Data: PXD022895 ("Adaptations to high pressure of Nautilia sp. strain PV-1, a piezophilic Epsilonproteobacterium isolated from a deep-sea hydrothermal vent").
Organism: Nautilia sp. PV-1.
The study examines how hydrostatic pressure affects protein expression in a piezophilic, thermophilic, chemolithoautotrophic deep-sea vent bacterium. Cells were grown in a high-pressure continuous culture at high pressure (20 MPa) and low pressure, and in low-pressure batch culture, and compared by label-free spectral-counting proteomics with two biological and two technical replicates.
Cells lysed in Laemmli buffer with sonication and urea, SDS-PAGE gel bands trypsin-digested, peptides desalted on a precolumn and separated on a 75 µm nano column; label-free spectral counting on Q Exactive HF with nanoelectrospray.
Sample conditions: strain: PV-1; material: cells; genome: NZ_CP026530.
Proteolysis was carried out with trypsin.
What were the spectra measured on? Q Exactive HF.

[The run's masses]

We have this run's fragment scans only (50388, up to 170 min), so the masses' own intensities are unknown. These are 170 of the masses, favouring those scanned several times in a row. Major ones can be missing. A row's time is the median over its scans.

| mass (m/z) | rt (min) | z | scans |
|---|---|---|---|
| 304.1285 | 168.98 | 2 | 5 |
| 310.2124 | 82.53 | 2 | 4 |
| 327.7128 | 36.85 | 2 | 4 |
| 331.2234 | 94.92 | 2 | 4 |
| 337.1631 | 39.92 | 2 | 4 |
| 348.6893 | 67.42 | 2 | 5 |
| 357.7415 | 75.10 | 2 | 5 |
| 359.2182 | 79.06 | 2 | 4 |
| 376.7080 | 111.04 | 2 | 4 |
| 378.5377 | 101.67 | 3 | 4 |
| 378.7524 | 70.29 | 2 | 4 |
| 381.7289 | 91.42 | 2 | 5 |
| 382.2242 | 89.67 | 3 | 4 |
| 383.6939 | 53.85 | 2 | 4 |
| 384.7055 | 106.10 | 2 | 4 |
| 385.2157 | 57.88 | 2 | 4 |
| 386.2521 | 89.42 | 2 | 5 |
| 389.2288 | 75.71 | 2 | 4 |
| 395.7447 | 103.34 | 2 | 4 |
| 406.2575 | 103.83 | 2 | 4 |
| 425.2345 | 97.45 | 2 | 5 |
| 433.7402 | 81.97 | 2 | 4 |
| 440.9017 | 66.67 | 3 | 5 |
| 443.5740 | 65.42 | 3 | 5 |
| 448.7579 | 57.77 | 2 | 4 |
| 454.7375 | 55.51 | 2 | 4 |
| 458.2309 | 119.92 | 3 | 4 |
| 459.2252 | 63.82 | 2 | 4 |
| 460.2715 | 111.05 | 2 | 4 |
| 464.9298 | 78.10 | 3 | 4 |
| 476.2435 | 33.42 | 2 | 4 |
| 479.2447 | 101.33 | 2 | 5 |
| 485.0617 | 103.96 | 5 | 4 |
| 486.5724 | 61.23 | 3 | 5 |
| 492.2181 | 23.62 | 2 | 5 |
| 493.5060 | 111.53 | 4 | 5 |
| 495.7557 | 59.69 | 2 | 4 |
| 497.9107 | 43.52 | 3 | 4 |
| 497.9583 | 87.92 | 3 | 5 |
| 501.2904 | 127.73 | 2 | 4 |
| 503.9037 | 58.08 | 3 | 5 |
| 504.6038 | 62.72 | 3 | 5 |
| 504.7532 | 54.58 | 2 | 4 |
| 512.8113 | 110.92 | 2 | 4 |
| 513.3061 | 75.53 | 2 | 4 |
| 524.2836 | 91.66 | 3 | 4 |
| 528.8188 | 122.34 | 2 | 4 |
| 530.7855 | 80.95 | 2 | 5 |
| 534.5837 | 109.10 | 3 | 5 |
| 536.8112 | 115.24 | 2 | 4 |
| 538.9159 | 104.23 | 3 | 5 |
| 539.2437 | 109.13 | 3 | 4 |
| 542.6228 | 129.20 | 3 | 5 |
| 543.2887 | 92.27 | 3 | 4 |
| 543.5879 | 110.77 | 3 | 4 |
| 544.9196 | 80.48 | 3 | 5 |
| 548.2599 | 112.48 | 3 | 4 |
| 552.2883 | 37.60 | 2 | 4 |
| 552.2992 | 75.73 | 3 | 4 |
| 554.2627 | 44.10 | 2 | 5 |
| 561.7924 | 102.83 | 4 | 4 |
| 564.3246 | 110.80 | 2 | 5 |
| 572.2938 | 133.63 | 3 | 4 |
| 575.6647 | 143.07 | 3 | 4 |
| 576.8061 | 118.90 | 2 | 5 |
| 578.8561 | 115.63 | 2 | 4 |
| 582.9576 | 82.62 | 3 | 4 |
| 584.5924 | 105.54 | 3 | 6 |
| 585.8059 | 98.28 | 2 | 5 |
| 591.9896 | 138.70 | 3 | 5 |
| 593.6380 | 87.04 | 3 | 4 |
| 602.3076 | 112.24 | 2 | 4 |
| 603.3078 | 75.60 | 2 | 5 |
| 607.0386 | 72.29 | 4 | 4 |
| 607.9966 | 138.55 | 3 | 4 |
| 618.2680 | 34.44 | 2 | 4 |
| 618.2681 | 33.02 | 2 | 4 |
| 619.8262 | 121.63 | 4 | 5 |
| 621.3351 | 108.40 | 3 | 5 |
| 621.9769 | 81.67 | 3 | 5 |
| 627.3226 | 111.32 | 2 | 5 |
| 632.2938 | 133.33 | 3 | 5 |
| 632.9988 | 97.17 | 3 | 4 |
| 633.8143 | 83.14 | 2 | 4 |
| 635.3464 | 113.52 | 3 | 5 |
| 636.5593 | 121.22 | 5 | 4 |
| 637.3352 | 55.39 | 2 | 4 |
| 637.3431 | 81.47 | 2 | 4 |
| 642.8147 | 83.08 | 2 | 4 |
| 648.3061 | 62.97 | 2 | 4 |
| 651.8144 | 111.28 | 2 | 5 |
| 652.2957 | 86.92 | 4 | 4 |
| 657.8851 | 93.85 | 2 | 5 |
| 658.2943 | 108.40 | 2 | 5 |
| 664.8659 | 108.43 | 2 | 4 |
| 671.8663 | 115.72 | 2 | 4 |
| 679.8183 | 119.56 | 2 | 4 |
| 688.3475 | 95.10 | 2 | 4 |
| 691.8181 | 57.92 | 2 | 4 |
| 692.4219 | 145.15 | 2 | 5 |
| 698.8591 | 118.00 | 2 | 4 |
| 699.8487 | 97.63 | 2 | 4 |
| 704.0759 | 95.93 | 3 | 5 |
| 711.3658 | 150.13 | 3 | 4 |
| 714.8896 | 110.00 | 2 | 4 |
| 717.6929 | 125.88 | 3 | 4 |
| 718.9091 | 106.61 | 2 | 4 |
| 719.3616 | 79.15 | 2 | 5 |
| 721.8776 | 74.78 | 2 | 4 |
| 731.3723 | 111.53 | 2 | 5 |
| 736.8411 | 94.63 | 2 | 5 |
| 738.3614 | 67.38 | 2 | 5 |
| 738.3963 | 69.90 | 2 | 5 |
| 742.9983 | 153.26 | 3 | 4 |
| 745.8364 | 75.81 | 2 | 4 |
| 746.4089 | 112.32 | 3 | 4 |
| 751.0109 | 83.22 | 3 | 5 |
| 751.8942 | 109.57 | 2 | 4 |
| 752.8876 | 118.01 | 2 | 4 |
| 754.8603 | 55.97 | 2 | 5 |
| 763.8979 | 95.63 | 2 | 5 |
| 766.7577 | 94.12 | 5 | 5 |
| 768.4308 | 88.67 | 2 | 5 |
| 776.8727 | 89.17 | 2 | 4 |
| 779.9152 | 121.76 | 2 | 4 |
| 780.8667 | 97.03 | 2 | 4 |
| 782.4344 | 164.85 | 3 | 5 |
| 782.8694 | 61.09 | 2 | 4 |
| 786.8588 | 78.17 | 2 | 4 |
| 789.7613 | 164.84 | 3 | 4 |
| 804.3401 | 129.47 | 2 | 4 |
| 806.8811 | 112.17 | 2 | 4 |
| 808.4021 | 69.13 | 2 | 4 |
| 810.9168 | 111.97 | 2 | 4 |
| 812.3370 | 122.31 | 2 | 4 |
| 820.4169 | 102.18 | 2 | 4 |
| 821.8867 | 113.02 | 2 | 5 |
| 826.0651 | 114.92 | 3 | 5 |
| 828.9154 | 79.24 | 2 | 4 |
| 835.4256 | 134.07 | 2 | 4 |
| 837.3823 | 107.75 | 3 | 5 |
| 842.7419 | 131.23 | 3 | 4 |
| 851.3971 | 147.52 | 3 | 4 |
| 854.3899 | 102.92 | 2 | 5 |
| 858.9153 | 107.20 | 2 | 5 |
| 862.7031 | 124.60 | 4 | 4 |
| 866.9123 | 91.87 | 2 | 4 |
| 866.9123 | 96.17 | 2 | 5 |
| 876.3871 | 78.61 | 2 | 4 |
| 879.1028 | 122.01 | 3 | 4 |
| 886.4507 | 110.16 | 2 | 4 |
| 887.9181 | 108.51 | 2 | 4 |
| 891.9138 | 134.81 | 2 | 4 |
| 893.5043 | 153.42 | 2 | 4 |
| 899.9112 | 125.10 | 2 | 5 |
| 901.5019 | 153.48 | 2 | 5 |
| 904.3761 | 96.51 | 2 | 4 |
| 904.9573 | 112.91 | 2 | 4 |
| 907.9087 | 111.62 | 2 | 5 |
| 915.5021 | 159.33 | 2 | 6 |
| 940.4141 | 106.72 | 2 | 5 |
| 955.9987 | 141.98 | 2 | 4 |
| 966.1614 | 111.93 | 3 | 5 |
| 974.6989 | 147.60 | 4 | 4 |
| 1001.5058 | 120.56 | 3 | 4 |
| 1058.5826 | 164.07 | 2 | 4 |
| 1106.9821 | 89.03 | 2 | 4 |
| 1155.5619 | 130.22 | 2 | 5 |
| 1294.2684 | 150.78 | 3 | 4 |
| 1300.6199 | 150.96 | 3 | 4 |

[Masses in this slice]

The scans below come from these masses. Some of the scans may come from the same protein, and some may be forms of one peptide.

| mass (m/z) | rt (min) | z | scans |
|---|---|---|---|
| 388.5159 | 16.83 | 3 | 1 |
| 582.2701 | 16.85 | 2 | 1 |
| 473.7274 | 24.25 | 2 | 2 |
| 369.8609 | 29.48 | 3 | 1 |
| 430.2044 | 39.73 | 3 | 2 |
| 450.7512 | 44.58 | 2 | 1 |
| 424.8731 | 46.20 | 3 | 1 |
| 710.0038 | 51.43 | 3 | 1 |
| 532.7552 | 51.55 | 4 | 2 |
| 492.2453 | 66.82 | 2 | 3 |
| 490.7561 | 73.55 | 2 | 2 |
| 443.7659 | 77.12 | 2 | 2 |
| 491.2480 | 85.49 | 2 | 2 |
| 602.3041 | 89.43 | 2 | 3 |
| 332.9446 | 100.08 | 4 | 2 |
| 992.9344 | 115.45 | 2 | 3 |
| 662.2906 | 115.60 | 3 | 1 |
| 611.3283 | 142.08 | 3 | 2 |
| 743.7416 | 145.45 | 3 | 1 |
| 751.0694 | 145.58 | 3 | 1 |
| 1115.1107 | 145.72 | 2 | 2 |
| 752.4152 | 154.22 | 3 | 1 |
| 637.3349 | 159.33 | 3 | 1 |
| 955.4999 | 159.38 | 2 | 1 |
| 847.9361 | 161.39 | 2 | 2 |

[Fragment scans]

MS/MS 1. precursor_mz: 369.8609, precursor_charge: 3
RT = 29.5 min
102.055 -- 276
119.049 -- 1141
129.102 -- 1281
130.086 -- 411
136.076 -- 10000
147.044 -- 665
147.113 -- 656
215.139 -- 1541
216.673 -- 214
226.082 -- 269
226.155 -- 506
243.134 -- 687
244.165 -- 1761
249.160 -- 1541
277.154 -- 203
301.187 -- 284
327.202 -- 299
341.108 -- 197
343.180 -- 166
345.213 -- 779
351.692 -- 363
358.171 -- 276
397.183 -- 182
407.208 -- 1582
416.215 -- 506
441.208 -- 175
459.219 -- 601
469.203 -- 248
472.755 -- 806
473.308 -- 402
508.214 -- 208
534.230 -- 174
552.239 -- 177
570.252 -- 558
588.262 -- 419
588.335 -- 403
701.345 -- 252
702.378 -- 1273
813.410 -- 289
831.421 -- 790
Likeliest peptide: YLENDKTPK 99%
Peak assignments:
* 102.055 = imm E
* 129.102 = y1-H2O
* 130.086 = y1-NH3
* 136.076 = imm Y
* 147.113 = y1
* 215.139 = internal LE-CO
* 226.155 = y2-H2O
* 243.134 = internal LE
* 244.165 = y2
* 249.160 = a2
* 277.154 = b2
* 327.202 = y3-H2O
* 343.180 = y6-NH3++
* 345.213 = y3
* 351.692 = y6++
* 358.171 = internal NDK
* 407.208 = y7-H2O++
* 416.215 = y7++
* 459.219 = internal NDKT
* 472.755 = y8++
* 473.308 = y4
* 588.335 = y5
* 702.378 = y6
* 813.410 = y7-H2O
* 831.421 = y7

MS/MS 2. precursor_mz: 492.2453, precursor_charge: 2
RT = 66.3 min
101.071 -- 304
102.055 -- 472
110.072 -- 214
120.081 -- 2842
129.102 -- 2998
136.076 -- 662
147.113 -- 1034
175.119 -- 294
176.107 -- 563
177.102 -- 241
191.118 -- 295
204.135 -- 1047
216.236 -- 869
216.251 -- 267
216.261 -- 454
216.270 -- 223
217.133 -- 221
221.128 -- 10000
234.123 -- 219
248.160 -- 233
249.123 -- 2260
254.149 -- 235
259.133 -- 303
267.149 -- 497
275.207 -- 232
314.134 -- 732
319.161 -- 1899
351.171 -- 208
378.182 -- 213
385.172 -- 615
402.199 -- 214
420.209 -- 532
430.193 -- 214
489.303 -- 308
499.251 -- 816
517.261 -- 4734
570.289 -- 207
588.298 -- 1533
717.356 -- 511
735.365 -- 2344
Likeliest peptide: TFFAPTDGK 99%
Peak assignments:
* 120.081 = imm F
* 129.102 = y1-H2O
* 147.113 = y1
* 204.135 = y2
* 221.128 = a2
* 249.123 = b2
* 259.133 = y5++
* 314.134 = internal PTD
* 319.161 = y3
* 378.182 = b3-H2O
* 385.172 = internal APTD
* 402.199 = y4-H2O
* 420.209 = y4
* 499.251 = y5-H2O
* 517.261 = y5
* 570.289 = y6-H2O
* 588.298 = y6
* 717.356 = y7-H2O
* 735.365 = y7

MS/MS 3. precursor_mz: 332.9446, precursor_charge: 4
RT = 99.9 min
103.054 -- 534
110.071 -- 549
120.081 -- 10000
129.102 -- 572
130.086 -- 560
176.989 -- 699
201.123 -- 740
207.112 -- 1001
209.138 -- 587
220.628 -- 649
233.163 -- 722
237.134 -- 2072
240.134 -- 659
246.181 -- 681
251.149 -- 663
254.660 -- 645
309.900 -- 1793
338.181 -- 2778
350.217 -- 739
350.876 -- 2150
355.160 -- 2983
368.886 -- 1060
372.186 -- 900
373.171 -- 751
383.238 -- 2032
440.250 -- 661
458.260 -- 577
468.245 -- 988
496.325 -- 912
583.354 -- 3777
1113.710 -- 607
Likeliest peptide: EKDILFSLHVK 99%
Peak assignments:
* 110.071 = imm H
* 120.081 = imm F
* 129.102 = y1-H2O
* 130.086 = y1-NH3
* 201.123 = internal SL
* 209.138 = internal HV-CO
* 237.134 = internal HV
* 240.134 = b2-H2O
* 246.181 = y2
* 251.149 = internal LH
* 338.181 = internal SLH
* 350.217 = internal LHV
* 355.160 = b3-H2O
* 373.171 = b3
* 383.238 = y3
* 468.245 = b4-H2O
* 496.325 = y4
* 583.354 = y5

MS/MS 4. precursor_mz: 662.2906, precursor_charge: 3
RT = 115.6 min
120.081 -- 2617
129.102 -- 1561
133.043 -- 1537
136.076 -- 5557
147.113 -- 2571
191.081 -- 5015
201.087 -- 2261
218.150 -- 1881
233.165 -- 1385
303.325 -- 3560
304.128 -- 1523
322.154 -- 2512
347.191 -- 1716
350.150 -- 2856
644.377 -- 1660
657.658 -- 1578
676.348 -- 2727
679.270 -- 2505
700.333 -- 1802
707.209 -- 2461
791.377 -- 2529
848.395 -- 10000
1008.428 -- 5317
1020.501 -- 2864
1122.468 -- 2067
Likeliest peptide: YWAEELANC(+57.02)GDSELEAK 99%
Peak assignments:
* 129.102 = y1-H2O
* 133.043 = imm C(cam)
* 136.076 = imm Y
* 147.113 = y1
* 201.087 = internal AE
* 218.150 = y2
* 322.154 = a2
* 347.191 = y3
* 350.150 = b2
* 676.348 = y6
* 679.270 = b5
* 791.377 = y7
* 848.395 = y8
* 1008.428 = y9
* 1122.468 = y10

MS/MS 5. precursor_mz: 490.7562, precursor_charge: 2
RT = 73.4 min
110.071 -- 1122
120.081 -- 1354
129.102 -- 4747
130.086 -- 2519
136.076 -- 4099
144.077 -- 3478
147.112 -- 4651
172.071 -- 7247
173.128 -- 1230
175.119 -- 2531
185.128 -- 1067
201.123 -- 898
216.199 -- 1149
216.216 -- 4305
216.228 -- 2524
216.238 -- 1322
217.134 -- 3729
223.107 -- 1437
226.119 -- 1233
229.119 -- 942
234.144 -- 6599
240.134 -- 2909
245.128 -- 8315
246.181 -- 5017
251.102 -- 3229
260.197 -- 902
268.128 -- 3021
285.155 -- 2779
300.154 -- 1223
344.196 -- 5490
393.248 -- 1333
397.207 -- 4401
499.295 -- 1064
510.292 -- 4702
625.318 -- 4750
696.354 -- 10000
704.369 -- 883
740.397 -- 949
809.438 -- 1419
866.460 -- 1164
Likeliest peptide: NGLADLYSK 99%
Peak assignments:
* 129.102 = y1-H2O
* 130.086 = y1-NH3
* 136.076 = imm Y
* 144.077 = a2
* 147.112 = y1
* 172.071 = b2
* 185.128 = internal LA
* 201.123 = internal DL-CO
* 223.107 = internal YS-CO
* 229.119 = internal DL
* 234.144 = y2
* 251.102 = internal YS
* 268.128 = b3-NH3
* 285.155 = b3
* 300.154 = internal LAD
* 397.207 = y3
* 510.292 = y4
* 625.318 = y5
* 696.354 = y6
* 809.438 = y7
* 866.460 = y8

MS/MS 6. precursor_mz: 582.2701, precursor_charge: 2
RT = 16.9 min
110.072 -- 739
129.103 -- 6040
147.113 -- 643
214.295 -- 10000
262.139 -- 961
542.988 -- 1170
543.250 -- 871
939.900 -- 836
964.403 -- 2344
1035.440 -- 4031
Likeliest peptide: KAEEYGSHDK 99%
Peak assignments:
* 110.072 = imm H
* 129.103 = y1-H2O
* 147.113 = y1
* 262.139 = y2
* 543.250 = y5
* 964.403 = y8
* 1035.440 = y9

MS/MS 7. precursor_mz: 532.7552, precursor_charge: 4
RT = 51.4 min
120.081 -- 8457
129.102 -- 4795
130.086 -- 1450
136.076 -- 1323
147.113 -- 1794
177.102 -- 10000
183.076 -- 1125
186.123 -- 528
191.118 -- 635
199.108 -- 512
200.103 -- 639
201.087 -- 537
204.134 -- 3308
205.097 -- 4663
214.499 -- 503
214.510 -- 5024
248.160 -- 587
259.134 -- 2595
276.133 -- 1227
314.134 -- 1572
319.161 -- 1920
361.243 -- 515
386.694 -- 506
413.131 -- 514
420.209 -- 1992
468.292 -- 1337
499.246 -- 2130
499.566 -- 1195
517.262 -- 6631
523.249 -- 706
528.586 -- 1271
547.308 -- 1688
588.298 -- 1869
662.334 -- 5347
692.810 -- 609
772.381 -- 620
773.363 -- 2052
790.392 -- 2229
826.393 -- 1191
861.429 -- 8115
Compared with scan 2, the neutral mass is about 1144.52 Da heavier. Shared peaks include scan 2's y1, y2, y3, y4, y5, y5++ and y6.
Likeliest peptide: KAEEYGSHDKTFFAPTDGK 90%
Peak assignments:
* 120.081 = imm F
* 129.102 = y1-H2O
* 130.086 = y1-NH3
* 136.076 = imm Y
* 147.113 = y1
* 186.123 = y2-H2O
* 204.134 = y2
* 259.134 = y5++
* 314.134 = internal PTD
* 319.161 = y3
* 420.209 = y4
* 499.246 = y5-H2O
* 517.262 = y5
* 588.298 = y6

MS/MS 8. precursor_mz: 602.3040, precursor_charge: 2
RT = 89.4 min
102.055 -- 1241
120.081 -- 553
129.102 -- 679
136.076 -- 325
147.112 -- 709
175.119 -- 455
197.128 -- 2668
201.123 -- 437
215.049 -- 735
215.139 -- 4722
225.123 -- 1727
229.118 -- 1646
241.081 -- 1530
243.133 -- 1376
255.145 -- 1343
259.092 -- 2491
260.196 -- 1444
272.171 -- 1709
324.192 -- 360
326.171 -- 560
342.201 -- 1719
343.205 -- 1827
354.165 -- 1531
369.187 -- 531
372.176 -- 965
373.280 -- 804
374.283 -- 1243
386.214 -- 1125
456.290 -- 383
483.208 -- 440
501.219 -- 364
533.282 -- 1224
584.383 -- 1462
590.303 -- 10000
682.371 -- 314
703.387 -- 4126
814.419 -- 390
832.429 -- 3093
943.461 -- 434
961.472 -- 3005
Likeliest peptide: ELEEIGFNPR 99%
Peak assignments:
* 102.055 = a1
* 120.081 = imm F
* 175.119 = y1
* 215.139 = a2
* 225.123 = b2-H2O
* 241.081 = internal EE-H2O
* 243.133 = b2
* 255.145 = y2-NH3
* 259.092 = internal EE
* 272.171 = y2
* 354.165 = b3-H2O
* 369.187 = y3-NH3
* 372.176 = b3
* 386.214 = y3
* 483.208 = b4-H2O
* 501.219 = b4
* 533.282 = y4
* 590.303 = y5
* 703.387 = y6
* 814.419 = y7-H2O
* 832.429 = y7
* 943.461 = y8-H2O
* 961.472 = y8

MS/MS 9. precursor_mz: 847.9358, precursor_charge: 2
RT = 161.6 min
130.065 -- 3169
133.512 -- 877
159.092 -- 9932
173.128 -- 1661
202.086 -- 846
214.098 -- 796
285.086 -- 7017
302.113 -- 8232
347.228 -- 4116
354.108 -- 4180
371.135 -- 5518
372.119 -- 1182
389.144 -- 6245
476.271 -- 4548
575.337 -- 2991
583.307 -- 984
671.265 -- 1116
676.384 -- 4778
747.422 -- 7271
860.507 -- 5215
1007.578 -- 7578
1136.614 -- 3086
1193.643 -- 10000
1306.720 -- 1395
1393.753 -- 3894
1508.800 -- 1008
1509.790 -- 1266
Likeliest peptide: WDSLGEFLATVESLK 99%
Peak assignments:
* 159.092 = imm W
* 302.113 = b2
* 347.228 = y3
* 371.135 = b3-H2O
* 389.144 = b3
* 476.271 = y4
* 575.337 = y5
* 676.384 = y6
* 747.422 = y7
* 860.507 = y8
* 1007.578 = y9
* 1136.614 = y10
* 1193.643 = y11
* 1306.720 = y12
* 1393.753 = y13

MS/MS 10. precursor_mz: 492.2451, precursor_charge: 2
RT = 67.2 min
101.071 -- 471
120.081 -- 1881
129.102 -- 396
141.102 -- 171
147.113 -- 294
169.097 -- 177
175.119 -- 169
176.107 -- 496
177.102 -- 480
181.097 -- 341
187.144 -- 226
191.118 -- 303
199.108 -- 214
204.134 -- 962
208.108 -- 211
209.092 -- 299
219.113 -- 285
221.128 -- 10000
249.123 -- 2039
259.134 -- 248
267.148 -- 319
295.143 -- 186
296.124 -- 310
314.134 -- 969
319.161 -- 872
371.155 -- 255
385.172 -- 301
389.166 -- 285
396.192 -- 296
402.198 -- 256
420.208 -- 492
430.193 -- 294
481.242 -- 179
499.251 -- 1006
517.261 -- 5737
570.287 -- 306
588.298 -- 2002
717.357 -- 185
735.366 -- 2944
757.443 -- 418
Same precursor as scan 2. Recurring here: scan 2's y1, y2, y3, y4, y5, y5++, y6 and y7.
Likeliest peptide: TFFAPTDGK 99%
Peak assignments:
* 120.081 = imm F
* 129.102 = y1-H2O
* 141.102 = internal AP-CO
* 147.113 = y1
* 169.097 = internal AP
* 181.097 = internal PT-H2O
* 191.118 = internal FA-CO
* 199.108 = internal PT
* 204.134 = y2
* 219.113 = internal FA
* 221.128 = a2
* 249.123 = b2
* 259.134 = y5++
* 267.148 = internal FF-CO
* 295.143 = internal FF
* 296.124 = internal PTD-H2O
* 314.134 = internal PTD
* 319.161 = y3
* 371.155 = internal PTDG
* 385.172 = internal APTD
* 396.192 = b3
* 402.198 = y4-H2O
* 420.208 = y4
* 499.251 = y5-H2O
* 517.261 = y5
* 570.287 = y6-H2O
* 588.298 = y6
* 717.357 = y7-H2O
* 735.366 = y7

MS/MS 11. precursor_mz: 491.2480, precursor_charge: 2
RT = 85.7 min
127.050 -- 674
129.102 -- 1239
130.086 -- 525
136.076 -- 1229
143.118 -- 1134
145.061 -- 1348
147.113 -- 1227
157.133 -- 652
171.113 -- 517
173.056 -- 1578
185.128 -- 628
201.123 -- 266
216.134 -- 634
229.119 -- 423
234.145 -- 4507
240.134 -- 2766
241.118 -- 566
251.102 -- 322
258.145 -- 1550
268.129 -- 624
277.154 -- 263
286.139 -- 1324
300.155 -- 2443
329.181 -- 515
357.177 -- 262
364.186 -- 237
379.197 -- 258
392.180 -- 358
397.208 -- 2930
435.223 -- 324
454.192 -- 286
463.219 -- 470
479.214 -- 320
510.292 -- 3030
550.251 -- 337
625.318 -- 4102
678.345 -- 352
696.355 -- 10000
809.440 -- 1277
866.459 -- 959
Against scan 5, this peptide measures about 0.98 Da heavier. Shared peaks include scan 5's y1, y2, y3, y4, y5, y6, y7 and y8. Shifted by that mass: scan 5's b2 to 173.056, b3 to 286.139.
Likeliest peptide: N(+0.98)GLADLYSK 99%
Peak assignments:
* 129.102 = y1-H2O
* 130.086 = y1-NH3
* 136.076 = imm Y
* 143.118 = internal GL-CO
* 145.061 = a2
* 147.113 = y1
* 157.133 = internal LA-CO
* 171.113 = internal GL
* 173.056 = b2
* 185.128 = internal LA
* 201.123 = internal DL-CO
* 216.134 = y2-H2O
* 229.119 = internal DL
* 234.145 = y2
* 251.102 = internal YS
* 258.145 = a3
* 268.129 = b3-H2O
* 277.154 = internal LY
* 286.139 = b3
* 300.155 = internal LAD
* 329.181 = a4
* 357.177 = b4
* 364.186 = internal LYS
* 379.197 = y3-H2O
* 392.180 = internal DLY
* 397.208 = y3
* 454.192 = b5-H2O
* 463.219 = internal ADLY
* 479.214 = internal DLYS
* 510.292 = y4
* 625.318 = y5
* 678.345 = y6-H2O
* 696.355 = y6
* 809.440 = y7
* 866.459 = y8

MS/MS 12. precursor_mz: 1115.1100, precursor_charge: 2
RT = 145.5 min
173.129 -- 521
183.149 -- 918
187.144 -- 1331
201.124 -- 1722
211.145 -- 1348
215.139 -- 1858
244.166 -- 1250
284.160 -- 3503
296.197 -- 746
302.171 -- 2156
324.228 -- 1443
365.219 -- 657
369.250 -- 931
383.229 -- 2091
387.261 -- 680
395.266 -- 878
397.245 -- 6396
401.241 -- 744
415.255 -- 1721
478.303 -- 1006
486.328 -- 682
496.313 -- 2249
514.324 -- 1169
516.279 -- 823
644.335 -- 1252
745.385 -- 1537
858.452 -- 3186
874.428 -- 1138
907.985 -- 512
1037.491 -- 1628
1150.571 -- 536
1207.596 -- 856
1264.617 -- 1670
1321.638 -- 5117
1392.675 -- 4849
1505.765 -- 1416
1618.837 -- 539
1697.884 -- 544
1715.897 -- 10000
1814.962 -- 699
Likeliest peptide: TLSIVPLLAGGGLYETGAGGSAPK 99%
Peak assignments:
* 173.129 = internal LS-CO
* 183.149 = internal PL-CO
* 187.144 = a2
* 201.124 = internal LS
* 211.145 = internal PL
* 215.139 = b2
* 244.166 = y2
* 284.160 = b3-H2O
* 302.171 = b3
* 324.228 = internal PLL
* 387.261 = a4
* 395.266 = internal PLLA
* 397.245 = b4-H2O
* 415.255 = b4
* 486.328 = a5
* 496.313 = b5-H2O
* 514.324 = b5
* 516.279 = y6
* 644.335 = y8
* 745.385 = y9
* 858.452 = y19++
* 874.428 = y10
* 907.985 = y20++
* 1037.491 = y11
* 1150.571 = y12
* 1207.596 = y13
* 1264.617 = y14
* 1321.638 = y15
* 1392.675 = y16
* 1505.765 = y17
* 1618.837 = y18
* 1697.884 = y19-H2O
* 1715.897 = y19
* 1814.962 = y20

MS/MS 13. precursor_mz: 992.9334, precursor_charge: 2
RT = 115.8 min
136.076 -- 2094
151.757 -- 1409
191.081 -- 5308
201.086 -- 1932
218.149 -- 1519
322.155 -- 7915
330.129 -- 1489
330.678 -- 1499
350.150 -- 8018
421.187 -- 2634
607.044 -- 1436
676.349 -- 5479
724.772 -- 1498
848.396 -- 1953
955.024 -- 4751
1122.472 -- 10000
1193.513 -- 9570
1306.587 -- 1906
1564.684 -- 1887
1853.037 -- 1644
Same neutral mass as scan 4, in a different charge state and at about the same time. Recurring here: that scan's b2, y2, y6, y8 and y10.
Likeliest peptide: YWAEELANC(+57.02)GDSELEAK 99%
Peak assignments:
* 136.076 = imm Y
* 201.086 = internal AE
* 218.149 = y2
* 322.155 = a2
* 330.129 = internal AEE
* 350.150 = b2
* 421.187 = b3
* 676.349 = y6
* 848.396 = y8
* 1122.472 = y10
* 1193.513 = y11
* 1306.587 = y12
* 1564.684 = y14

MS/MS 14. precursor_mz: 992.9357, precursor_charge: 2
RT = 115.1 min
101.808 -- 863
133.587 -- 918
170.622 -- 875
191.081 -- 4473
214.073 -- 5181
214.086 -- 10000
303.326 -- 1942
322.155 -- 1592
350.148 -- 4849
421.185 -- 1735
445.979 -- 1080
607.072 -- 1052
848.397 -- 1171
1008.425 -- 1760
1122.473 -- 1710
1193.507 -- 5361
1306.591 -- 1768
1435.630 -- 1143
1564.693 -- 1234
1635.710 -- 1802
Same precursor as scan 13. The peaks in common include scan 13's b2, b3, y8, y10, y11 and y12.
Likeliest peptide: YWAEELANC(+57.02)GDSELEAK 99%
Peak assignments:
* 322.155 = a2
* 350.148 = b2
* 421.185 = b3
* 848.397 = y8
* 1008.425 = y9
* 1122.473 = y10
* 1193.507 = y11
* 1306.591 = y12
* 1435.630 = y13
* 1635.710 = y15

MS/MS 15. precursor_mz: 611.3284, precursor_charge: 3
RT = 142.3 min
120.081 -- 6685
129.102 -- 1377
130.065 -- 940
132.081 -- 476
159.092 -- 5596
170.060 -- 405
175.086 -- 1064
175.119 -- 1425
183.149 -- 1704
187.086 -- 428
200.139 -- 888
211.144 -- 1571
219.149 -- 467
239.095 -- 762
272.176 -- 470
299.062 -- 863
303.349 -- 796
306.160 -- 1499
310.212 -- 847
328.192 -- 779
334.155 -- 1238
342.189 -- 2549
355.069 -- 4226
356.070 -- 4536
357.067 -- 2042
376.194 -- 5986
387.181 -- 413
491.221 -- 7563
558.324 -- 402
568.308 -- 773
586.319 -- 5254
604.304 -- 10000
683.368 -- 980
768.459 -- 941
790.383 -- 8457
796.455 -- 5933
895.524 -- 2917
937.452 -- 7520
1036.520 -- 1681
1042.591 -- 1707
Likeliest peptide: unidentified

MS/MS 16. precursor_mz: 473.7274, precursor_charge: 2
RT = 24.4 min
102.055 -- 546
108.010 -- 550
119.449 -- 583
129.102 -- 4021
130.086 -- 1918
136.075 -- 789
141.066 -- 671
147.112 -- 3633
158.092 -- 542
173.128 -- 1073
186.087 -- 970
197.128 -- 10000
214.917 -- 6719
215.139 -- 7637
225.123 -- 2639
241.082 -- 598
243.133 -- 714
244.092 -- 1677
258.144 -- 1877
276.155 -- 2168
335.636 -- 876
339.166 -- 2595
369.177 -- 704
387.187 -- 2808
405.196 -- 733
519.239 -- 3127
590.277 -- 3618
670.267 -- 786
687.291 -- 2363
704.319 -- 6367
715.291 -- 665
Likeliest peptide: ELNANEEK 99%
Peak assignments:
* 102.055 = a1
* 129.102 = y1-H2O
* 130.086 = y1-NH3
* 147.112 = y1
* 158.092 = internal NA-CO
* 186.087 = internal NA
* 215.139 = a2
* 225.123 = b2-H2O
* 243.133 = b2
* 244.092 = internal NE
* 258.144 = y2-H2O
* 276.155 = y2
* 339.166 = b3-H2O
* 387.187 = y3-H2O
* 405.196 = y3
* 519.239 = y4
* 590.277 = y5
* 687.291 = y6-NH3
* 704.319 = y6

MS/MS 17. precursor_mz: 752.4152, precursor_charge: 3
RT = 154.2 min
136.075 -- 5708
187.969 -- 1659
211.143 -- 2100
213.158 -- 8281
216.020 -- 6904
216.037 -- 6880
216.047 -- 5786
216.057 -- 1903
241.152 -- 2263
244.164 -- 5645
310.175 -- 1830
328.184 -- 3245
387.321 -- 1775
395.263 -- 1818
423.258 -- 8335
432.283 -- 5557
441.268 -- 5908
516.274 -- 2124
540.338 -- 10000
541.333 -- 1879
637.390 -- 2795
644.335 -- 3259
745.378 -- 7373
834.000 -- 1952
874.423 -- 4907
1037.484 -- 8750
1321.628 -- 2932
Relative to scan 12, this peptide measures about 26.02 Da heavier. The peaks in common include scan 12's y2, y6, y8, y9, y10, y11 and y15. Moved by the same mass: scan 12's b2 to 241.152, b3 to 328.184, b4 to 441.268, b5 to 540.338.
Likeliest peptide: (+26.02)-TLSIVPLLAGGGLYETGAGGSAPK 85%
Peak assignments:
* 136.075 = imm Y
* 211.143 = internal PL
* 213.158 = a2
* 241.152 = b2
* 244.164 = y2
* 310.175 = b3-H2O
* 328.184 = b3
* 395.263 = internal PLLA
* 423.258 = b4-H2O
* 441.268 = b4
* 516.274 = y6
* 540.338 = b5
* 637.390 = b6
* 644.335 = y8
* 745.378 = y9
* 874.423 = y10
* 1037.484 = y11
* 1321.628 = y15

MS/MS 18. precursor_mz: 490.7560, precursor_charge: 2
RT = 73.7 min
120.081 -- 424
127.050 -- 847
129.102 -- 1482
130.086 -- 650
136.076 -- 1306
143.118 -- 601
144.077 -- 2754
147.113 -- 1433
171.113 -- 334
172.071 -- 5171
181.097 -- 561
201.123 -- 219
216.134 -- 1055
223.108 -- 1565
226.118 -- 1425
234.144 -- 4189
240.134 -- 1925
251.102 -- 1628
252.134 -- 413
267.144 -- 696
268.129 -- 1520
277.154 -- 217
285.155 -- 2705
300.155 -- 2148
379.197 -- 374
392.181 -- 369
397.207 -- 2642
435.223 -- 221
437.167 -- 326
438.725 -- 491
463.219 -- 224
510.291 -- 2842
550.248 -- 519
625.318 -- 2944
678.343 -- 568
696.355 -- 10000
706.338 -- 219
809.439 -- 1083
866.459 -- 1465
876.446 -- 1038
The same precursor as scan 5 and at about the same time. The peaks in common include scan 5's y1, y2, y3, y4, y5, y6, y7 and y8.
Likeliest peptide: NGLADLYSK 99%
Peak assignments:
* 129.102 = y1-H2O
* 130.086 = y1-NH3
* 136.076 = imm Y
* 143.118 = internal GL-CO
* 144.077 = a2
* 147.113 = y1
* 171.113 = internal GL
* 172.071 = b2
* 216.134 = y2-H2O
* 223.108 = internal YS-CO
* 234.144 = y2
* 251.102 = internal YS
* 267.144 = b3-H2O
* 268.129 = b3-NH3
* 277.154 = internal LY
* 285.155 = b3
* 300.155 = internal LAD
* 379.197 = y3-H2O
* 392.181 = internal DLY
* 397.207 = y3
* 463.219 = internal ADLY
* 510.291 = y4
* 625.318 = y5
* 678.343 = y6-H2O
* 696.355 = y6
* 809.439 = y7
* 866.459 = y8

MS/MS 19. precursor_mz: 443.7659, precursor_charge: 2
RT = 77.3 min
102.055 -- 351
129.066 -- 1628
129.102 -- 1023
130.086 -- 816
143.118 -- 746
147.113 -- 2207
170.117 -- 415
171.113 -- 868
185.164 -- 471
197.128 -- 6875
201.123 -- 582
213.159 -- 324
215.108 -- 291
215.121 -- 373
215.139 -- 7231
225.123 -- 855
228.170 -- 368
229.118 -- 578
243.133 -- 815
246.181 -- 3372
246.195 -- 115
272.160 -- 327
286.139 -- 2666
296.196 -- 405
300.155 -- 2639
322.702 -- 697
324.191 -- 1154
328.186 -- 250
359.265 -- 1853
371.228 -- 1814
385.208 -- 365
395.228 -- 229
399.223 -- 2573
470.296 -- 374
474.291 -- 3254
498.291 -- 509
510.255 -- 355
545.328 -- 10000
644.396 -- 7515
Likeliest peptide: EIVADIVK 99%
Peak assignments:
* 102.055 = a1
* 129.102 = y1-H2O
* 130.086 = y1-NH3
* 143.118 = internal VA-CO
* 147.113 = y1
* 171.113 = internal VA
* 185.164 = internal IV-CO
* 201.123 = internal DI-CO
* 213.159 = internal IV
* 215.139 = a2
* 225.123 = b2-H2O
* 228.170 = y2-H2O
* 229.118 = internal DI
* 243.133 = b2
* 246.181 = y2
* 286.139 = internal VAD
* 300.155 = internal ADI
* 322.702 = y6++
* 324.191 = b3-H2O
* 328.186 = internal DIV
* 359.265 = y3
* 395.228 = b4-H2O
* 399.223 = internal IVAD
* 474.291 = y4
* 510.255 = b5-H2O
* 545.328 = y5
* 644.396 = y6

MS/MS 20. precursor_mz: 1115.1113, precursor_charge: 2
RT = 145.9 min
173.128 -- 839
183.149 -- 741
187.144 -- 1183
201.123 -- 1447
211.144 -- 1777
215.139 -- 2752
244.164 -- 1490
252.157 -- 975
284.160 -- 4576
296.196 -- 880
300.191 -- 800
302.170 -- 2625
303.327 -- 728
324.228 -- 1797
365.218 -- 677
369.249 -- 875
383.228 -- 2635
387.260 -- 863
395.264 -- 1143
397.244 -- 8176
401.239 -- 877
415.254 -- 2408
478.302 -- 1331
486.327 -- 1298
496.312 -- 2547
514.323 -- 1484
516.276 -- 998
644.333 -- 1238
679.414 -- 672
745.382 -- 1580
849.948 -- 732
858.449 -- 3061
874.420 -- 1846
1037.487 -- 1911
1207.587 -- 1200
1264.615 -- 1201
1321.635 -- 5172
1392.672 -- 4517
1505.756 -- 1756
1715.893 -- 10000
The same precursor as scan 12 and at about the same time. Recurring here: scan 12's y11, y13, y14, y15, y16, y17, y19 and y19++.
Likeliest peptide: TLSIVPLLAGGGLYETGAGGSAPK 99%
Peak assignments:
* 173.128 = internal LS-CO
* 183.149 = internal PL-CO
* 187.144 = a2
* 201.123 = internal LS
* 211.144 = internal PL
* 215.139 = b2
* 244.164 = y2
* 284.160 = b3-H2O
* 300.191 = internal SIV
* 302.170 = b3
* 324.228 = internal PLL
* 387.260 = a4
* 395.264 = internal PLLA
* 397.244 = b4-H2O
* 415.254 = b4
* 486.327 = a5
* 496.312 = b5-H2O
* 514.323 = b5
* 516.276 = y6
* 644.333 = y8
* 745.382 = y9
* 858.449 = y19++
* 874.420 = y10
* 1037.487 = y11
* 1207.587 = y13
* 1264.615 = y14
* 1321.635 = y15
* 1392.672 = y16
* 1505.756 = y17
* 1715.893 = y19

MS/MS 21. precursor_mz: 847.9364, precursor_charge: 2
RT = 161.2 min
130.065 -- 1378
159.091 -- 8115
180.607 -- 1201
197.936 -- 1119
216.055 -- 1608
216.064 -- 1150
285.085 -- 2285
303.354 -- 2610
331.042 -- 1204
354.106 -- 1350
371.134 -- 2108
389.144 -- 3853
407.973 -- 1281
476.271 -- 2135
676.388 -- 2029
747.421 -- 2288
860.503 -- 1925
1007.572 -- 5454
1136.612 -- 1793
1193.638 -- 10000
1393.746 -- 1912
The same precursor as scan 9 and at about the same time. Shared peaks include that scan's y4, y6, y7, y8, y9, y10, y11 and y13.
Likeliest peptide: WDSLGEFLATVESLK 99%
Peak assignments:
* 159.091 = imm W
* 371.134 = b3-H2O
* 389.144 = b3
* 476.271 = y4
* 676.388 = y6
* 747.421 = y7
* 860.503 = y8
* 1007.572 = y9
* 1136.612 = y10
* 1193.638 = y11
* 1393.746 = y13

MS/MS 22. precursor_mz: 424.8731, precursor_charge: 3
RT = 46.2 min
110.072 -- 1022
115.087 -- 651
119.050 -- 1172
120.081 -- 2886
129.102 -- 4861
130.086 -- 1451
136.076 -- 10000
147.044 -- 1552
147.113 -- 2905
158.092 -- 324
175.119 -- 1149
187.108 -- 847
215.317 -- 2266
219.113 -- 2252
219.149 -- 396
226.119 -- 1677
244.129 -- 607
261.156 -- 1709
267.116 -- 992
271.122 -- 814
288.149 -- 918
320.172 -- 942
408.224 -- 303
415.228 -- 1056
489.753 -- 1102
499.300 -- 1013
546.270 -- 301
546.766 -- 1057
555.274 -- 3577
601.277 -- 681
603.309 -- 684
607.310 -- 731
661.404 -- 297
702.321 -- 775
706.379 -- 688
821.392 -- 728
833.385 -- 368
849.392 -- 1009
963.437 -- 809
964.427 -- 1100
Likeliest peptide: YMRPSETFNK 99%
Peak assignments:
* 120.081 = imm F
* 129.102 = y1-H2O
* 130.086 = y1-NH3
* 136.076 = imm Y
* 147.113 = y1
* 244.129 = y2-NH3
* 261.156 = y2
* 267.116 = a2
* 288.149 = internal MR
* 408.224 = y3
* 489.753 = y8++
* 546.270 = y9-H2O++
* 546.766 = y9-NH3++
* 555.274 = y9++

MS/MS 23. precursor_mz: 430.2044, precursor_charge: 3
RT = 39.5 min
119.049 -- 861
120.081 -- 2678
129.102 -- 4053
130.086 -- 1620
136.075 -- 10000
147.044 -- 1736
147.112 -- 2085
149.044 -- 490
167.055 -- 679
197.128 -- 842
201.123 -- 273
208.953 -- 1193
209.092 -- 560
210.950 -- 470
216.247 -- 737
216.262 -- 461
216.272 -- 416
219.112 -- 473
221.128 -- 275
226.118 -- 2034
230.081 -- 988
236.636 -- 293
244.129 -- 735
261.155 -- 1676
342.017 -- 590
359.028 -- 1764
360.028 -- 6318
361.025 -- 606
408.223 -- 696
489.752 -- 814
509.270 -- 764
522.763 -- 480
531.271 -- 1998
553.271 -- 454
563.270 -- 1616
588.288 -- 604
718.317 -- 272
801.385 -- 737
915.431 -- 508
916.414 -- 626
Against scan 22, the neutral mass is about 15.99 Da heavier. Shared peaks include that scan's y1, y2, y3 and y8++. Moved by the same mass, divided by the ion's charge: scan 22's y9++ to 563.270.
Likeliest peptide: YM(+15.99)RPSETFNK 99%
Peak assignments:
* 120.081 = imm F
* 129.102 = y1-H2O
* 130.086 = y1-NH3
* 136.075 = imm Y
* 147.112 = y1
* 244.129 = y2-NH3
* 261.155 = y2
* 408.223 = y3
* 489.752 = y8++
* 509.270 = y4
* 531.271 = y9-CH4SO++
* 563.270 = y9++

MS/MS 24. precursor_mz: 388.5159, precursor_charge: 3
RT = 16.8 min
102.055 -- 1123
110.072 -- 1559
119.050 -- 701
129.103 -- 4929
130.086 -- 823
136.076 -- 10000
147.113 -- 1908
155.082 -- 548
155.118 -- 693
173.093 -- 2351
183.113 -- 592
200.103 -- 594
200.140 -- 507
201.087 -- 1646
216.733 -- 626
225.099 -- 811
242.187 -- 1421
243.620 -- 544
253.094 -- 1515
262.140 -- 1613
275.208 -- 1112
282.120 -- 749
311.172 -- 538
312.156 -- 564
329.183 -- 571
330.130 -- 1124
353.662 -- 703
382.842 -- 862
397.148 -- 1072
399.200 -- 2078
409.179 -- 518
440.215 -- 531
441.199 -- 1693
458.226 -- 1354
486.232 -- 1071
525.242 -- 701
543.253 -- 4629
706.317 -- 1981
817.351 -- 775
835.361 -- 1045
Same neutral mass as scan 6, in a different charge state and at about the same time. Recurring here: scan 6's y1, y2 and y5.
Likeliest peptide: KAEEYGSHDK 99%
Peak assignments:
* 102.055 = imm E
* 110.072 = imm H
* 129.103 = y1-H2O
* 130.086 = y1-NH3
* 136.076 = imm Y
* 147.113 = y1
* 173.093 = internal AE-CO
* 183.113 = b2-NH3
* 200.103 = y3++
* 200.140 = b2
* 201.087 = internal AE
* 225.099 = internal SH
* 243.620 = y4++
* 253.094 = internal HD
* 262.140 = y2
* 282.120 = internal GSH
* 311.172 = b3-H2O
* 312.156 = b3-NH3
* 329.183 = b3
* 330.130 = internal AEE
* 353.662 = y6++
* 382.842 = precursor-NH3+++
* 397.148 = internal GSHD
* 399.200 = y3
* 409.179 = y7-H2O++
* 440.215 = b4-H2O
* 441.199 = b4-NH3
* 458.226 = b4
* 486.232 = y4
* 525.242 = y5-H2O
* 543.253 = y5
* 706.317 = y6
* 817.351 = y7-H2O
* 835.361 = y7

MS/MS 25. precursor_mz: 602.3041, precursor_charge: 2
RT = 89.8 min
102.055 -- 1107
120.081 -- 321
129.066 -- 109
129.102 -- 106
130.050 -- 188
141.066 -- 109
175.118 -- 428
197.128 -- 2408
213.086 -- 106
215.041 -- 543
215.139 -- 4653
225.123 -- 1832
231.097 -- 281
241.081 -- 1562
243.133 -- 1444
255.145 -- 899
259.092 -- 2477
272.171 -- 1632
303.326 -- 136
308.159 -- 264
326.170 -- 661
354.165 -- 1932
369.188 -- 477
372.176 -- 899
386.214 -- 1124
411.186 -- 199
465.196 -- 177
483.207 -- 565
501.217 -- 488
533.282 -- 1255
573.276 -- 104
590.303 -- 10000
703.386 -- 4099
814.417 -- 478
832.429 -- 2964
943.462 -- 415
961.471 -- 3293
Same precursor as scan 8 and at about the same time. Shared peaks include that scan's y1, y2, y3, y4, y5, y6, y7 and y8.
Likeliest peptide: ELEEIGFNPR 99%
Peak assignments:
* 102.055 = a1
* 120.081 = imm F
* 175.118 = y1
* 215.139 = a2
* 225.123 = b2-H2O
* 231.097 = internal EE-CO
* 241.081 = internal EE-H2O
* 243.133 = b2
* 255.145 = y2-NH3
* 259.092 = internal EE
* 272.171 = y2
* 354.165 = b3-H2O
* 369.188 = y3-NH3
* 372.176 = b3
* 386.214 = y3
* 483.207 = b4-H2O
* 501.217 = b4
* 533.282 = y4
* 573.276 = y5-NH3
* 590.303 = y5
* 703.386 = y6
* 814.417 = y7-H2O
* 832.429 = y7
* 943.462 = y8-H2O
* 961.471 = y8

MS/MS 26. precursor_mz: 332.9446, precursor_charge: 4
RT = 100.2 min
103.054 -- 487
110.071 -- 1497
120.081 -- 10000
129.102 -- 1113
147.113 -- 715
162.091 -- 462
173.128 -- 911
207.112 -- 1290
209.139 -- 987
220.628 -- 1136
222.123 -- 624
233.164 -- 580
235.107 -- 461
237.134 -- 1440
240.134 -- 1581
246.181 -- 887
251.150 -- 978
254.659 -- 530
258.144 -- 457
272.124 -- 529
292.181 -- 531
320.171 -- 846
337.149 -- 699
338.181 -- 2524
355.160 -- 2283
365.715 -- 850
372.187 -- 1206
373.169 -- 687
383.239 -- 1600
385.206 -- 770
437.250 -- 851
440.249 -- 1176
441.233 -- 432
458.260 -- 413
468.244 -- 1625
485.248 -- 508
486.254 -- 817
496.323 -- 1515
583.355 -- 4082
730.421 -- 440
Same precursor as scan 3 and at about the same time. Recurring here: scan 3's b3, y2, y3, y4 and y5.
Likeliest peptide: EKDILFSLHVK 99%
Peak assignments:
* 110.071 = imm H
* 120.081 = imm F
* 129.102 = y1-H2O
* 147.113 = y1
* 207.112 = internal FS-CO
* 209.139 = internal HV-CO
* 235.107 = internal FS
* 237.134 = internal HV
* 240.134 = b2-H2O
* 246.181 = y2
* 251.150 = internal LH
* 258.144 = b2
* 292.181 = y5++
* 320.171 = internal SLH-H2O
* 338.181 = internal SLH
* 355.160 = b3-H2O
* 365.715 = y6++
* 373.169 = b3
* 383.239 = y3
* 437.250 = internal SLHV
* 458.260 = a4
* 468.244 = b4-H2O
* 485.248 = internal FSLH
* 486.254 = b4
* 496.323 = y4
* 583.355 = y5
* 730.421 = y6

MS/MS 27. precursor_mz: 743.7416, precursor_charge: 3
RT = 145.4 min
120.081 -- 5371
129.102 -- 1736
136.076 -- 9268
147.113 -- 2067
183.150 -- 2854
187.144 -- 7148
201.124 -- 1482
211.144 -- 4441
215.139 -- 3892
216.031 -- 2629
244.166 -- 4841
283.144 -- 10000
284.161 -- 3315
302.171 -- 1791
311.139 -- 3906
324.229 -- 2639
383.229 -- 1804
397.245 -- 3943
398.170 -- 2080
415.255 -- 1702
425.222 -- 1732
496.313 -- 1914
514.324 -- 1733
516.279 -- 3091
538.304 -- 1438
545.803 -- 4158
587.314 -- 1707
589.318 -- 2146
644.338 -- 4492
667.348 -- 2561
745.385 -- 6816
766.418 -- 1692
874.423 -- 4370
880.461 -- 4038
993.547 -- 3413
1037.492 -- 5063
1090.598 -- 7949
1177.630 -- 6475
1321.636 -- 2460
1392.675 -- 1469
The same neutral mass as scan 12, in a different charge state and at about the same time. The peaks in common include scan 12's y2, y6, y8, y9, y10, y11, y15 and y16.
Likeliest peptide: TLSIVPLLAGGGLYETGAGGSAPK 99%
Peak assignments:
* 129.102 = y1-H2O
* 136.076 = imm Y
* 147.113 = y1
* 183.150 = internal PL-CO
* 187.144 = a2
* 201.124 = internal LS
* 211.144 = internal PL
* 215.139 = b2
* 244.166 = y2
* 284.161 = b3-H2O
* 302.171 = b3
* 324.229 = internal PLL
* 397.245 = b4-H2O
* 415.255 = b4
* 496.313 = b5-H2O
* 514.324 = b5
* 516.279 = y6
* 587.314 = y7
* 644.338 = y8
* 745.385 = y9
* 874.423 = y10
* 1037.492 = y11
* 1321.636 = y15
* 1392.675 = y16
Looks chimeric with: FYSPLNVEIFMK, 2+, precursor 744.38. Ions: b2 311.139, b3 398.170, y3 425.222, y4 538.304, y5 667.348, y6 766.418, y7 880.461, y8 993.547, y9 1090.598, y10 1177.630

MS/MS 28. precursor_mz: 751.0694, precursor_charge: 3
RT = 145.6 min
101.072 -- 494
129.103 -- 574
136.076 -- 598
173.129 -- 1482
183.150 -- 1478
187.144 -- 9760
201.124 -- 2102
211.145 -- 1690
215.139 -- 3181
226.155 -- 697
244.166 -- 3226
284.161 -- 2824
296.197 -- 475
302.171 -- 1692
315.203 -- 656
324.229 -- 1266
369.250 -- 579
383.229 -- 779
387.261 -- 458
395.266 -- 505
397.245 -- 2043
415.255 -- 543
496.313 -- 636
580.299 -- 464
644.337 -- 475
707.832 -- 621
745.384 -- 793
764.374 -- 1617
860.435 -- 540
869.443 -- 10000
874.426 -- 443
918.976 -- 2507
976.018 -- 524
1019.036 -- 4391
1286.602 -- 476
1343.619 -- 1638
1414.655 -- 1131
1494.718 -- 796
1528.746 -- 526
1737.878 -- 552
Compared with scan 20, the neutral mass is about 21.98 Da heavier. The peaks in common include scan 20's b2, b3, b4, y2, y8 and y9. Shifted by that mass, divided by the ion's charge: scan 20's y14 to 1286.602, y15 to 1343.619, y16 to 1414.655, y19 to 1737.878, y19++ to 869.443.
Likeliest peptide: TLSIVPLLAGGGLYETGAGGSAPK, carrying a sodium ion in place of a proton (+21.982 Da) at an undetermined site 90%
Peak assignments:
* 129.103 = y1-H2O
* 136.076 = imm Y
* 173.129 = internal LS-CO
* 183.150 = internal PL-CO
* 187.144 = a2
* 201.124 = internal LS
* 211.145 = internal PL
* 215.139 = b2
* 226.155 = y2-H2O
* 244.166 = y2
* 284.161 = b3-H2O
* 302.171 = b3
* 315.203 = y3
* 324.229 = internal PLL
* 387.261 = a4
* 395.266 = internal PLLA
* 397.245 = b4-H2O
* 415.255 = b4
* 496.313 = b5-H2O
* 644.337 = y8
* 707.832 = y16++
* 745.384 = y9
* 764.374 = y17++
* 860.435 = y19-H2O++
* 869.443 = y19++
* 918.976 = y20++
* 1019.036 = y22++
* 1286.602 = y14
* 1343.619 = y15
* 1414.655 = y16
* 1737.878 = y19

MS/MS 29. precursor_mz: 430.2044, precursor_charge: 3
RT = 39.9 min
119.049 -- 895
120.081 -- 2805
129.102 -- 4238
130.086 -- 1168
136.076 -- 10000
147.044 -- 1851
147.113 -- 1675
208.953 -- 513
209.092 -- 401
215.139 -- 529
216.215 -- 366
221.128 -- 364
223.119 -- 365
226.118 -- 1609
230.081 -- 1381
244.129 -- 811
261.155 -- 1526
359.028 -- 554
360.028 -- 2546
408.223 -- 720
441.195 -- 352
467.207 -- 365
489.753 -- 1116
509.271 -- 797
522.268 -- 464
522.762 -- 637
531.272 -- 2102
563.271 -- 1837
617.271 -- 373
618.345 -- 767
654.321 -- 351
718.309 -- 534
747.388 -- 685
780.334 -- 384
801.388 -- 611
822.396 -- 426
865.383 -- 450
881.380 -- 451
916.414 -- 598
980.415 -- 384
The same precursor as scan 23 and at about the same time. The peaks in common include scan 23's y1, y2, y3, y4, y8++ and y9++.
Likeliest peptide: YM(+15.99)RPSETFNK 99%
Peak assignments:
* 120.081 = imm F
* 129.102 = y1-H2O
* 130.086 = y1-NH3
* 136.076 = imm Y
* 147.113 = y1
* 244.129 = y2-NH3
* 261.155 = y2
* 408.223 = y3
* 441.195 = b7++
* 467.207 = b3
* 489.753 = y8++
* 509.271 = y4
* 531.272 = y9-CH4SO++
* 563.271 = y9++
* 780.334 = b6
* 822.396 = y7
* 881.380 = b7

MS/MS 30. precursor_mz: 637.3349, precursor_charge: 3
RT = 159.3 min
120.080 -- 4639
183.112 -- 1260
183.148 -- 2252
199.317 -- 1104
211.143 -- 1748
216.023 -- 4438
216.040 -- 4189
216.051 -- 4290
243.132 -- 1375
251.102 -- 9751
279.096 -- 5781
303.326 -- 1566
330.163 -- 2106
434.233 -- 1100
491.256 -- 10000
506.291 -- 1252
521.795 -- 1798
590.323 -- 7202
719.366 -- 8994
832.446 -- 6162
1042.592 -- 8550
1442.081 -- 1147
Likeliest peptide: DYLTDLFPIIEVGTSAR 90%
Peak assignments:
* 120.080 = imm F
* 183.148 = internal PI-CO
* 211.143 = internal PI
* 243.132 = internal IE
* 251.102 = a2
* 279.096 = b2
* 330.163 = internal LTD
* 434.233 = y4
* 491.256 = y5
* 521.795 = y10++
* 590.323 = y6
* 719.366 = y7
* 832.446 = y8
* 1042.592 = y10

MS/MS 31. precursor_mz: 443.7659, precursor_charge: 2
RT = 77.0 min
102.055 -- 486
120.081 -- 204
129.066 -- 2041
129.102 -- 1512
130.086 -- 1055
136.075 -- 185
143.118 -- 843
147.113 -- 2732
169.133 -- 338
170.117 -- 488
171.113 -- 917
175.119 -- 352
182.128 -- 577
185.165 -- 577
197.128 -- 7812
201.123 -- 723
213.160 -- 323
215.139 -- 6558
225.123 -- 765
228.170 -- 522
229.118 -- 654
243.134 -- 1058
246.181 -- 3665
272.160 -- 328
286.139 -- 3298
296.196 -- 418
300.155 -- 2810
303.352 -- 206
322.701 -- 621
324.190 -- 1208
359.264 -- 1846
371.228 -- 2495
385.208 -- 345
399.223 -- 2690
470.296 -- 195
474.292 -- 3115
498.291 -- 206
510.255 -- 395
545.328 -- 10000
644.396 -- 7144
Same precursor as scan 19 and at about the same time. The peaks in common include that scan's b2, y1, y2, y3, y4, y5, y6 and y6++.
Likeliest peptide: EIVADIVK 99%
Peak assignments:
* 102.055 = a1
* 129.102 = y1-H2O
* 130.086 = y1-NH3
* 143.118 = internal VA-CO
* 147.113 = y1
* 171.113 = internal VA
* 185.165 = internal IV-CO
* 201.123 = internal DI-CO
* 213.160 = internal IV
* 215.139 = a2
* 225.123 = b2-H2O
* 228.170 = y2-H2O
* 229.118 = internal DI
* 243.134 = b2
* 246.181 = y2
* 286.139 = internal VAD
* 300.155 = internal ADI
* 322.701 = y6++
* 324.190 = b3-H2O
* 359.264 = y3
* 399.223 = internal IVAD
* 474.292 = y4
* 510.255 = b5-H2O
* 545.328 = y5
* 644.396 = y6

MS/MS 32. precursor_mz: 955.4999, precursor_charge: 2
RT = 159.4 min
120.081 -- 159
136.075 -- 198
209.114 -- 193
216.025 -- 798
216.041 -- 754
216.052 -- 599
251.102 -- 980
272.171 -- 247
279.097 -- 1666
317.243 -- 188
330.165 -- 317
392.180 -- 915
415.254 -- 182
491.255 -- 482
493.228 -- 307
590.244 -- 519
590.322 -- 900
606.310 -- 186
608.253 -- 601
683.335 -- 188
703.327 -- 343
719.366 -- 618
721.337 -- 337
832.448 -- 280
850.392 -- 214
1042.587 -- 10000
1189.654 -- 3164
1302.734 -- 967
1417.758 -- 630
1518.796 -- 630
Same neutral mass as scan 30, at another charge and at about the same time. Shared peaks include scan 30's b2, y5, y6, y7, y8 and y10.
Likeliest peptide: DYLTDLFPIIEVGTSAR 99%
Peak assignments:
* 120.081 = imm F
* 136.075 = imm Y
* 251.102 = a2
* 279.097 = b2
* 330.165 = internal LTD
* 392.180 = b3
* 491.255 = y5
* 493.228 = b4
* 590.244 = b5-H2O
* 590.322 = y6
* 608.253 = b5
* 703.327 = b6-H2O
* 719.366 = y7
* 721.337 = b6
* 832.448 = y8
* 850.392 = b7-H2O
* 1042.587 = y10
* 1189.654 = y11
* 1302.734 = y12
* 1417.758 = y13
* 1518.796 = y14

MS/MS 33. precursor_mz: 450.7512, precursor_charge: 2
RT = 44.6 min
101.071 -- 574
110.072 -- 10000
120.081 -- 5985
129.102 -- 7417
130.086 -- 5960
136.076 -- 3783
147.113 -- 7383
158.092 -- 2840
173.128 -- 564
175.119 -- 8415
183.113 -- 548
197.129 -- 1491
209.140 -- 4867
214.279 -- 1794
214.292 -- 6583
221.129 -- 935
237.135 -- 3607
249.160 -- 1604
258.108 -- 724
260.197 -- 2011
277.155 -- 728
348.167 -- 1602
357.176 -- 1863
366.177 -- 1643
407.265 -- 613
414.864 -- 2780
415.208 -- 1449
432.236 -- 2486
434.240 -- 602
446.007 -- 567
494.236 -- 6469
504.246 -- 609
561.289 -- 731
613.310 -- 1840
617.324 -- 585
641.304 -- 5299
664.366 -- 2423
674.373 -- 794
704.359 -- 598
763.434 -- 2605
Likeliest peptide: HVEQFIK 99%
Peak assignments:
* 101.071 = imm Q
* 110.072 = imm H
* 120.081 = imm F
* 129.102 = y1-H2O
* 130.086 = y1-NH3
* 147.113 = y1
* 209.140 = a2
* 237.135 = b2
* 258.108 = internal EQ
* 260.197 = y2
* 348.167 = b3-H2O
* 357.176 = internal VEQ
* 366.177 = b3
* 407.265 = y3
* 494.236 = b4
* 504.246 = internal VEQF
* 613.310 = a5
* 641.304 = b5
* 664.366 = y5
* 763.434 = y6

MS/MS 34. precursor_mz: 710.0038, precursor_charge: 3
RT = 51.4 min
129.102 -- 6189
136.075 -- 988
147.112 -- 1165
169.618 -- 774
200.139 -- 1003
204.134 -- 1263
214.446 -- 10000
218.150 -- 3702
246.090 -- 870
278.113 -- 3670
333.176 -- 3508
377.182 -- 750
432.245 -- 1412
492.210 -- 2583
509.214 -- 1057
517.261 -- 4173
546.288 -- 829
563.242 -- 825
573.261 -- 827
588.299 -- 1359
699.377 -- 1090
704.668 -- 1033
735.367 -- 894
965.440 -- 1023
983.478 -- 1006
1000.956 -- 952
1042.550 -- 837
The same neutral mass as scan 7, in a different charge state and at about the same time. The peaks in common include scan 7's y1, y2, y5 and y6.
Likeliest peptide: KAEEYGSHDKTFFAPTDGK 90%
Peak assignments:
* 129.102 = y1-H2O
* 136.075 = imm Y
* 147.112 = y1
* 200.139 = b2
* 204.134 = y2
* 509.214 = b9++
* 517.261 = y5
* 573.261 = b10++
* 588.299 = y6
* 735.367 = y7
* 983.478 = y9

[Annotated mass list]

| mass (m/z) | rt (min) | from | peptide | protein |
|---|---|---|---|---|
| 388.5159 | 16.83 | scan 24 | KAEEYGSHDK | Isocitrate dehydrogenase [NADP] (B9L5J0) |
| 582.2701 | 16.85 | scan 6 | KAEEYGSHDK | Isocitrate dehydrogenase [NADP] (B9L5J0) |
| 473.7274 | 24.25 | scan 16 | ELNANEEK | Isocitrate dehydrogenase [NADP] (B9L5J0) |
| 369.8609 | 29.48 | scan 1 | YLENDKTPK | Isocitrate dehydrogenase [NADP] (B9L5J0) |
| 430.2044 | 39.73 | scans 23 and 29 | YM(+15.99)RPSETFNK | Isocitrate dehydrogenase [NADP] (B9L5J0) |
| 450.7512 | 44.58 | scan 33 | HVEQFIK | Isocitrate dehydrogenase [NADP] (B9L5J0) |
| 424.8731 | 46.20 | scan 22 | YMRPSETFNK | Isocitrate dehydrogenase [NADP] (B9L5J0) |
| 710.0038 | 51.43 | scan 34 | KAEEYGSHDKTFFAPTDGK | Isocitrate dehydrogenase [NADP] (B9L5J0) |
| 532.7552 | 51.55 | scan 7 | KAEEYGSHDKTFFAPTDGK | Isocitrate dehydrogenase [NADP] (B9L5J0) |
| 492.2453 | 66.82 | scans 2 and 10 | TFFAPTDGK | Isocitrate dehydrogenase [NADP] (B9L5J0) |
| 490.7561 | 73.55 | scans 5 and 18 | NGLADLYSK | Isocitrate dehydrogenase [NADP] (B9L5J0) |
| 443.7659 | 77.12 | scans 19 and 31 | EIVADIVK | Isocitrate dehydrogenase [NADP] (B9L5J0) |
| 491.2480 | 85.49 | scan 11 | N(+0.98)GLADLYSK | Isocitrate dehydrogenase [NADP] (B9L5J0) |
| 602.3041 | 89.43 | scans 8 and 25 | ELEEIGFNPR | Isocitrate dehydrogenase [NADP] (B9L5J0) |
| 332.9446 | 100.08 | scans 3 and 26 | EKDILFSLHVK | Isocitrate dehydrogenase [NADP] (B9L5J0) |
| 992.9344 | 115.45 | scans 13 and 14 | YWAEELANC(+57.02)GDSELEAK | Isocitrate dehydrogenase [NADP] (B9L5J0) |
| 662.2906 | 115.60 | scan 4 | YWAEELANC(+57.02)GDSELEAK | Isocitrate dehydrogenase [NADP] (B9L5J0) |
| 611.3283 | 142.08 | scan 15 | no label | - |
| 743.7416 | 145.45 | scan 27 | TLSIVPLLAGGGLYETGAGGSAPK | Isocitrate dehydrogenase [NADP] (B9L5J0) |
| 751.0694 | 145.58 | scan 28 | TLSIVPLLAGGGLYETGAGGSAPK + a sodium ion in place of a proton (+21.982 Da) (site open) | Isocitrate dehydrogenase [NADP] (B9L5J0) |
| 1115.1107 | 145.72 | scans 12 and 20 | TLSIVPLLAGGGLYETGAGGSAPK | Isocitrate dehydrogenase [NADP] (B9L5J0) |
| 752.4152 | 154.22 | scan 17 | (+26.02)-TLSIVPLLAGGGLYETGAGGSAPK | Isocitrate dehydrogenase [NADP] (B9L5J0) |
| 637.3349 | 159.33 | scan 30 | DYLTDLFPIIEVGTSAR | Isocitrate dehydrogenase [NADP] (B9L5J0) |
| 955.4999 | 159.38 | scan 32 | DYLTDLFPIIEVGTSAR | Isocitrate dehydrogenase [NADP] (B9L5J0) |
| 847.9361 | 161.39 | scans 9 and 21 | WDSLGEFLATVESLK | Isocitrate dehydrogenase [NADP] (B9L5J0) |

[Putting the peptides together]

- Scans 1, 2, 3, 4, 5, 6, 7, 8, 9, 10, 11, 12, 13, 14, 16, 17, 18, 19, 20, 21, 22, 23, 24, 25, 26, 27, 28, 29, 30, 31, 32, 33 and 34: 15 peptides of Isocitrate dehydrogenase [NADP] (NAMH_1235, B9L5J0, Nautilia profundicola). These scans cover residues 244-254, 284-302, 387-394, 415-433, 547-594, 600-614, 639-647, 665-681, 688-695 and 724-733 of its 739 residues.